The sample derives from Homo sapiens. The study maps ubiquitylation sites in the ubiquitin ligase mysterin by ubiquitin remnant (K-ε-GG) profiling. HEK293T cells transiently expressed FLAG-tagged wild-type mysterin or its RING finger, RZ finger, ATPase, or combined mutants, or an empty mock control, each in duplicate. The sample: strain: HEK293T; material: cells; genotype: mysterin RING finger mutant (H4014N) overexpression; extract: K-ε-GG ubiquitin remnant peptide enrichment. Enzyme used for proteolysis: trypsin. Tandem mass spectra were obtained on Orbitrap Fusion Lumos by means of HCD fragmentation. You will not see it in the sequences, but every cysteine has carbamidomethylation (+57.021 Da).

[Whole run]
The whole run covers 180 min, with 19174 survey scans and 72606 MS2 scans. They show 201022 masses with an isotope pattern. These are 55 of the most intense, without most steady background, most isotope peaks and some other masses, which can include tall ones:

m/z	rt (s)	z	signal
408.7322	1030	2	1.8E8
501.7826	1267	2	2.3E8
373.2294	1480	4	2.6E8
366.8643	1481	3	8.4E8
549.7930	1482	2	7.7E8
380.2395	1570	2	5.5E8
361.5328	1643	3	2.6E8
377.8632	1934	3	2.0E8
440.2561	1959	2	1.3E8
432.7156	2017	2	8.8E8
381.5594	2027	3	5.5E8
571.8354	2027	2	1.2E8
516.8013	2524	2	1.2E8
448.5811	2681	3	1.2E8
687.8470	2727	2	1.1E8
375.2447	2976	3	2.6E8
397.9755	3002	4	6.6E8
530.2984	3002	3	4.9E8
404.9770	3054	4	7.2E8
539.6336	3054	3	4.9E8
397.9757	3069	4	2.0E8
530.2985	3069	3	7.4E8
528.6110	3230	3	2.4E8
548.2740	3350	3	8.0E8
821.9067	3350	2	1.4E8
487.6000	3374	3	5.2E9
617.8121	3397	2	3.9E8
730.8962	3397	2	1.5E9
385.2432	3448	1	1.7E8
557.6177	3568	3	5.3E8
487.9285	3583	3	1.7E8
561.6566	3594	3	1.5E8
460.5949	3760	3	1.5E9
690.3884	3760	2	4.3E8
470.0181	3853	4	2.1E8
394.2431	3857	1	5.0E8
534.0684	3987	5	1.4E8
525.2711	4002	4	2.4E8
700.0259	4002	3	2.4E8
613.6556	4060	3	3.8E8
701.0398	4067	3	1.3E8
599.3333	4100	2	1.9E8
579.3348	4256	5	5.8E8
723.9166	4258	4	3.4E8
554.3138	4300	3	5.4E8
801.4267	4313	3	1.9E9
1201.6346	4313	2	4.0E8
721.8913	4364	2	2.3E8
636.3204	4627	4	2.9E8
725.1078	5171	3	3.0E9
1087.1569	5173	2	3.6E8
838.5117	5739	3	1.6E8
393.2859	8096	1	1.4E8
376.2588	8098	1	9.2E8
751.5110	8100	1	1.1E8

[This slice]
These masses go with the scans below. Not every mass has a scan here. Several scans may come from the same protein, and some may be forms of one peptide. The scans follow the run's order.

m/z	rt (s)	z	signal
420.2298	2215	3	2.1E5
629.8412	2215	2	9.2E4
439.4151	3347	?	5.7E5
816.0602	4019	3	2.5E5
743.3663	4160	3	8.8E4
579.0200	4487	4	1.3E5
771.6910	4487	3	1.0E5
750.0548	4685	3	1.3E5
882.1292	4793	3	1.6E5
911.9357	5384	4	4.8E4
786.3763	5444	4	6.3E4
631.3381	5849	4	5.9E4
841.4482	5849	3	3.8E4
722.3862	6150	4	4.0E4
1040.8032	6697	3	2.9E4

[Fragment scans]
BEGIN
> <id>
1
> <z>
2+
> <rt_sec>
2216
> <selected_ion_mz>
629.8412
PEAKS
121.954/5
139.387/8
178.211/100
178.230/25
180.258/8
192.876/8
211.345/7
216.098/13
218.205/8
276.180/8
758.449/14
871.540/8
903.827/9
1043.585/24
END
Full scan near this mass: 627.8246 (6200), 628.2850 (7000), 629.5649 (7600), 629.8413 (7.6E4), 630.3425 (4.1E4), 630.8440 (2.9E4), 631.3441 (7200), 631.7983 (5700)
Peptide: SQGDILQK(gg)QK
Probability correct: 0.85
Runners-up: SQGDILQKQK(gg) - 0.05
The doubt is over which residue is modified.
From: Intron Large complex component GCFC2 (GCFC2, P16383)
Peaks accounted for, taking the likeliest candidate: 216.098: b2, 758.449: y5, 871.540: y6, 1043.585: y8

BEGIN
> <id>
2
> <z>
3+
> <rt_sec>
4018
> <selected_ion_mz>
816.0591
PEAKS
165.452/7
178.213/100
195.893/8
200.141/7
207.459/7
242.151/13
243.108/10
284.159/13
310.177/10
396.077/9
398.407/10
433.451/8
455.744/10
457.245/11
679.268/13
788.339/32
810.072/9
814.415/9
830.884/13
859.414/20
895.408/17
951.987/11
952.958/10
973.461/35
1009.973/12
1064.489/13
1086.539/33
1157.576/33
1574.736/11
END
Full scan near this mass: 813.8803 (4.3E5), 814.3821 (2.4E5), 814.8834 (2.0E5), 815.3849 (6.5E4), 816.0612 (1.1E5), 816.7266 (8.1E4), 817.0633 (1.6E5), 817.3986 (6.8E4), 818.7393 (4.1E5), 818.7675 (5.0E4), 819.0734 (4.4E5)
Peptide: STIQNLESSSNQALNCK(gg)FYK
Probability correct: 0.90
From: Intron Large complex component GCFC2 (GCFC2, P16383)
Peaks accounted for: 242.151: internal IQ, 243.108: internal QN, 284.159: b3-H2O, 310.177: y2, 457.245: y3, 830.884: y13 2+, 859.414: y5, 895.408: y14 2+, 973.461: y6, 1064.489: y17-NH3 2+, 1086.539: y7, 1157.576: y8

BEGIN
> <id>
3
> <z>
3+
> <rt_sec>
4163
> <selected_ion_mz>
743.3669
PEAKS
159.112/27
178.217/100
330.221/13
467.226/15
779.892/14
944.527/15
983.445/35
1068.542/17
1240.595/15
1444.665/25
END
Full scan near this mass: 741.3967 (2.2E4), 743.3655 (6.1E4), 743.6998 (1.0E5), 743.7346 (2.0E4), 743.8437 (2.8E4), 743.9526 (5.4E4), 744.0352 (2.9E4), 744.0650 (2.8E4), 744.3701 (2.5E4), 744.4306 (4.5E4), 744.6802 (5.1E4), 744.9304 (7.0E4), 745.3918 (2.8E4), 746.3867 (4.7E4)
Peptide: SVEQQVIGFSGLSDDK(gg)NYK
Probability correct: 0.55
From: BAG family molecular chaperone regulator 5 (BAG5, Q9UL15), if the peptide is right
Peaks accounted for: 159.112: a2, 983.445: y7, 1240.595: y10, 1444.665: y12

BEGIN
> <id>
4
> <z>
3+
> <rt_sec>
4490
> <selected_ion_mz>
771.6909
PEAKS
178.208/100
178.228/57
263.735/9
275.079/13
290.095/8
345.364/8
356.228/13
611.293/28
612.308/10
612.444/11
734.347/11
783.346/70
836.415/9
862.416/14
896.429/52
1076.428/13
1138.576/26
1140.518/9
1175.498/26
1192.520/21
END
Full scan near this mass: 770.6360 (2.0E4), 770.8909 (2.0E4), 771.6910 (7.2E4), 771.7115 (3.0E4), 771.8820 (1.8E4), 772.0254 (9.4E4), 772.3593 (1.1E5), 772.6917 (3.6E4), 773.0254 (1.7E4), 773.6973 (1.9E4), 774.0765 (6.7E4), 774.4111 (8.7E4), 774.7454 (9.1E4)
Peptide: NCMVAHDFTVK(gg)IGDFGMTR
Probability correct: 0.90
From: Insulin receptor (INSR, P06213)
Peaks accounted for: 275.079: b2, 356.228: internal K(gg)I, 611.293: y5, 783.346: y7, 896.429: y8, 1076.428: b9, 1138.576: y9, 1175.498: b10

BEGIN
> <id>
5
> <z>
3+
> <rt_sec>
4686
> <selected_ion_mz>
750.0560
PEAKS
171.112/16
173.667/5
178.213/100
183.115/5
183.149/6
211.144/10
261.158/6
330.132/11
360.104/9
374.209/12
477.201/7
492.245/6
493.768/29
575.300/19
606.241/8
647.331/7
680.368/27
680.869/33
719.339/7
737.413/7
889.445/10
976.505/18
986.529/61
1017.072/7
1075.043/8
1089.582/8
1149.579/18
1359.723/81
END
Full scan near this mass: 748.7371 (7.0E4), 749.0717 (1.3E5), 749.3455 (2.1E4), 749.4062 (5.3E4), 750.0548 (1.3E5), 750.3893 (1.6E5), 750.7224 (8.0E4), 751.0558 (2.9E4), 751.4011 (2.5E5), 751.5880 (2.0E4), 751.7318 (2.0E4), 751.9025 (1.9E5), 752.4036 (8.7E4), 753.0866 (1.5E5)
Peptide: AVEDDVFIPLYPK(gg)SAVENK
Probability correct: 0.90
From: Intron Large complex component GCFC2 (GCFC2, P16383)
Peaks accounted for: 171.112: b2, 183.149: internal IP-CO, 211.144: internal IP, 261.158: y2, 330.132: internal DDV, 360.104: internal EDD, 374.209: internal PLY, 477.201: internal DDVF, 493.768: y8 2+, 575.300: y9 2+, 647.331: y6, 680.368: y11 2+, 680.869: y11 2+ M+1, 889.445: b8, 986.529: y8, 1149.579: y9, 1359.723: y11

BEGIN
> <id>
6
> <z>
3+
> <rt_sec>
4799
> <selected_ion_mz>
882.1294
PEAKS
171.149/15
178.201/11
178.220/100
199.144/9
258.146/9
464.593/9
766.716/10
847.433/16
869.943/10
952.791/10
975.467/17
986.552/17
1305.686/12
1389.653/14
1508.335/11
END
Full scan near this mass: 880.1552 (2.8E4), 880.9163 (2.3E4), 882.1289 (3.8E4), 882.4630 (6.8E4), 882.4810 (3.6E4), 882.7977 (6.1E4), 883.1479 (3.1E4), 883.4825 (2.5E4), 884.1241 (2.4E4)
Peptide: VVIQEMLK(gg)TVAQSQQLETNSQR
Probability correct: 0.60
From: Replication factor C subunit 3 (RFC3, P40938), if the peptide is right
Peaks accounted for: 171.149: a2, 199.144: b2, 847.433: y7, 975.467: y8, 1389.653: y12

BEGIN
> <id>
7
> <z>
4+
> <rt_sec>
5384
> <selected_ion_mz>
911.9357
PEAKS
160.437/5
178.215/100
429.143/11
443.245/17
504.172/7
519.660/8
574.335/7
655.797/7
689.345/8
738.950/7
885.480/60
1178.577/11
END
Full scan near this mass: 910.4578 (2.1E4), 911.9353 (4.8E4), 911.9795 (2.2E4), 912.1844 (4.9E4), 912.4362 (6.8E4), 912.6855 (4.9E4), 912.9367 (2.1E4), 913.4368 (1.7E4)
Peptide: (ac)-MDSAGQDINLNSPNK(gg)GLLSDSMTDVPVDTGVAAR
Probability correct: 0.60
From: Tumor protein D54 (TPD52L2, O43399), if the peptide is right
Peaks accounted for: 429.143: b4-H2O, 443.245: y9 2+, 504.172: b5, 574.335: y6, 689.345: y7, 885.480: y9

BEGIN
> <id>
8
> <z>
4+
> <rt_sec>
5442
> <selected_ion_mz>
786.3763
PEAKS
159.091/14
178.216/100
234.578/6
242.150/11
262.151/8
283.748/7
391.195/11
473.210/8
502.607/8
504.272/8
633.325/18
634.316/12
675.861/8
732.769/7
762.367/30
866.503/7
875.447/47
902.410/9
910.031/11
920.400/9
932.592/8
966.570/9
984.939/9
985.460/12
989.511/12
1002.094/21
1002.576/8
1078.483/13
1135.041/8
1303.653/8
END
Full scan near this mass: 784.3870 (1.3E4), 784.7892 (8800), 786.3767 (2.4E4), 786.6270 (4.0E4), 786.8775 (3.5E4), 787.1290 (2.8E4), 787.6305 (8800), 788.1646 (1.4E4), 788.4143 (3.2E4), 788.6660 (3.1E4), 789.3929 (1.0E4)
Peptide: KDETSTSGNFSVDEK(gg)TQWILEEIESR
Probability correct: 0.75
Runners-up: K(gg)DETSTSGNFSVDEKTQWILEEIESR - 0.15
The doubt is over which residue is modified.
From: Intron Large complex component GCFC2 (GCFC2, P16383)
Peaks accounted for, taking the likeliest candidate: 159.091: W immonium, 262.151: y2, 391.195: y3, 504.272: y4, 633.325: y5, 762.367: y6, 875.447: y7, 920.400: b9, 984.939: b17 2+

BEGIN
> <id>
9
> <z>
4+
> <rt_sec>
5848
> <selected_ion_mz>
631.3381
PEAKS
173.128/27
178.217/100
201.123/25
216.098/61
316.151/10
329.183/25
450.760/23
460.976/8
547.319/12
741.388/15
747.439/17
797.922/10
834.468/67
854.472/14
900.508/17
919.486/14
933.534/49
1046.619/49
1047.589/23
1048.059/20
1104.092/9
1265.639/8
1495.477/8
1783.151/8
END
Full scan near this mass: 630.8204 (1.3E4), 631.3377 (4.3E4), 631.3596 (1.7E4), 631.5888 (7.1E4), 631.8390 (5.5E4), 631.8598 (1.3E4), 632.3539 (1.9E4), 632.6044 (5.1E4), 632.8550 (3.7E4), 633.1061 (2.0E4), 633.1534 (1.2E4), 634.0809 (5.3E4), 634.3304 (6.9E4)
Peptide: SLDLSGLELLSEHLDPK(gg)LLCR
Probability correct: 0.90
From: Leucine-rich repeat and WD repeat-containing protein 1 (LRWD1, Q9UFC0)
Peaks accounted for: 173.128: a2, 201.123: b2, 316.151: b3, 450.760: y6 2+, 741.388: y11 2+, 797.922: y12 2+, 854.472: y13 2+, 900.508: y6, 1104.092: y18 2+

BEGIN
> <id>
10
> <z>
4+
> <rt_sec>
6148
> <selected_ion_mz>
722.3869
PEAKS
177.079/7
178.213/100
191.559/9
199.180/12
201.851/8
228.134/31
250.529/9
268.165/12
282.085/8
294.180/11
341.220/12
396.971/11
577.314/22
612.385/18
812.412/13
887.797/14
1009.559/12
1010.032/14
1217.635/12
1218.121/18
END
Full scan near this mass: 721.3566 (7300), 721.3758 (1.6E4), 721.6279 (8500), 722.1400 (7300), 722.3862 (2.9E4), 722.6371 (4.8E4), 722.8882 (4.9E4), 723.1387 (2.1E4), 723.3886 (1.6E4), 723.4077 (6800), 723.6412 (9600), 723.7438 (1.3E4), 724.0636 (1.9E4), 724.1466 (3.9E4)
Peptide: VQLIDWNPLKLESTGLK(gg)EMPWFK
Probability correct: 0.35
Runners-up: VQLIDWNPLK(gg)LESTGLKEMPWFK - 0.25
The doubt is over which residue is modified.
From: Intron Large complex component GCFC2 (GCFC2, P16383), if the peptide is right
Peaks accounted for, taking the likeliest candidate: 228.134: b2, 294.180: y2, 341.220: b3, 577.314: y4, 1009.559: y16 2+

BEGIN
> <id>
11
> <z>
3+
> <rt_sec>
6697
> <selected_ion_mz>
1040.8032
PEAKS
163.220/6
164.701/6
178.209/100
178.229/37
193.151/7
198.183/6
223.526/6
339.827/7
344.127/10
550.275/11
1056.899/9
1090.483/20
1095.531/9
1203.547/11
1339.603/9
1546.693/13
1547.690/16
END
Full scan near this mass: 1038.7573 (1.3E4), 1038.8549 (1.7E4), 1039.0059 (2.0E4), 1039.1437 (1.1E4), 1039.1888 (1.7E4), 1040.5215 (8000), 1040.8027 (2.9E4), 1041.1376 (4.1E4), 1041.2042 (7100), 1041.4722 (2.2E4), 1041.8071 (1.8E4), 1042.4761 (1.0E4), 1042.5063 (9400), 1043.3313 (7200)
Peptide: GGEQAIK(gg)EGGAGGGFGSPMDIFDMFFGGGGR
Probability correct: 0.60
From: DnaJ homolog subfamily A member 1 (DNAJA1, P31689), if the peptide is right
Peaks accounted for: 344.127: internal PMD, 550.275: y6, 1090.483: y10, 1203.547: y11, 1339.603: y26 2+, 1546.693: y14, 1547.690: y14 M+1

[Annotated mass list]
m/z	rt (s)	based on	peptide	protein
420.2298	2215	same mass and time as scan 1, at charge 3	SQGDILQK(gg)QK (site uncertain)	GCFC2
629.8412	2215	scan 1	SQGDILQK(gg)QK (site uncertain)	GCFC2
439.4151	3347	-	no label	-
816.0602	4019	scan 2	STIQNLESSSNQALNCK(gg)FYK	GCFC2
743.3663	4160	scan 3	SVEQQVIGFSGLSDDK(gg)NYK (uncertain)	BAG5, if the peptide is right
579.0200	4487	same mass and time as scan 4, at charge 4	NCMVAHDFTVK(gg)IGDFGMTR	INSR
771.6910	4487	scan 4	NCMVAHDFTVK(gg)IGDFGMTR	INSR
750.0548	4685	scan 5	AVEDDVFIPLYPK(gg)SAVENK	GCFC2
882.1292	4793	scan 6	VVIQEMLK(gg)TVAQSQQLETNSQR (uncertain)	RFC3, if the peptide is right
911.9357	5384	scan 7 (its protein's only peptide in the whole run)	(ac)-MDSAGQDINLNSPNK(gg)GLLSDSMTDVPVDTGVAAR (uncertain)	TPD52L2, if the peptide is right (rests on one peptide)
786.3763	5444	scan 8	KDETSTSGNFSVDEK(gg)TQWILEEIESR (site uncertain)	GCFC2
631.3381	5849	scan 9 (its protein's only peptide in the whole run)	SLDLSGLELLSEHLDPK(gg)LLCR	LRWD1 (rests on one peptide)
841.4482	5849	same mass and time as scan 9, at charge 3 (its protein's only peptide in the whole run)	SLDLSGLELLSEHLDPK(gg)LLCR	LRWD1 (rests on one peptide)
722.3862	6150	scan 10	VQLIDWNPLKLESTGLK(gg)EMPWFK (only a guess)	GCFC2, if the peptide is right
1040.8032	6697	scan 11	GGEQAIK(gg)EGGAGGGFGSPMDIFDMFFGGGGR (uncertain)	DNAJA1, if the peptide is right

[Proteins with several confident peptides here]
- Scans 1, 2, 5 and 8: 4 peptides of Intron Large complex component GCFC2 (GCFC2, P16383). These scans cover residues 305-324, 383-408, 445-454 and 617-635 of its 781 residues. Scan 10 may belong here too.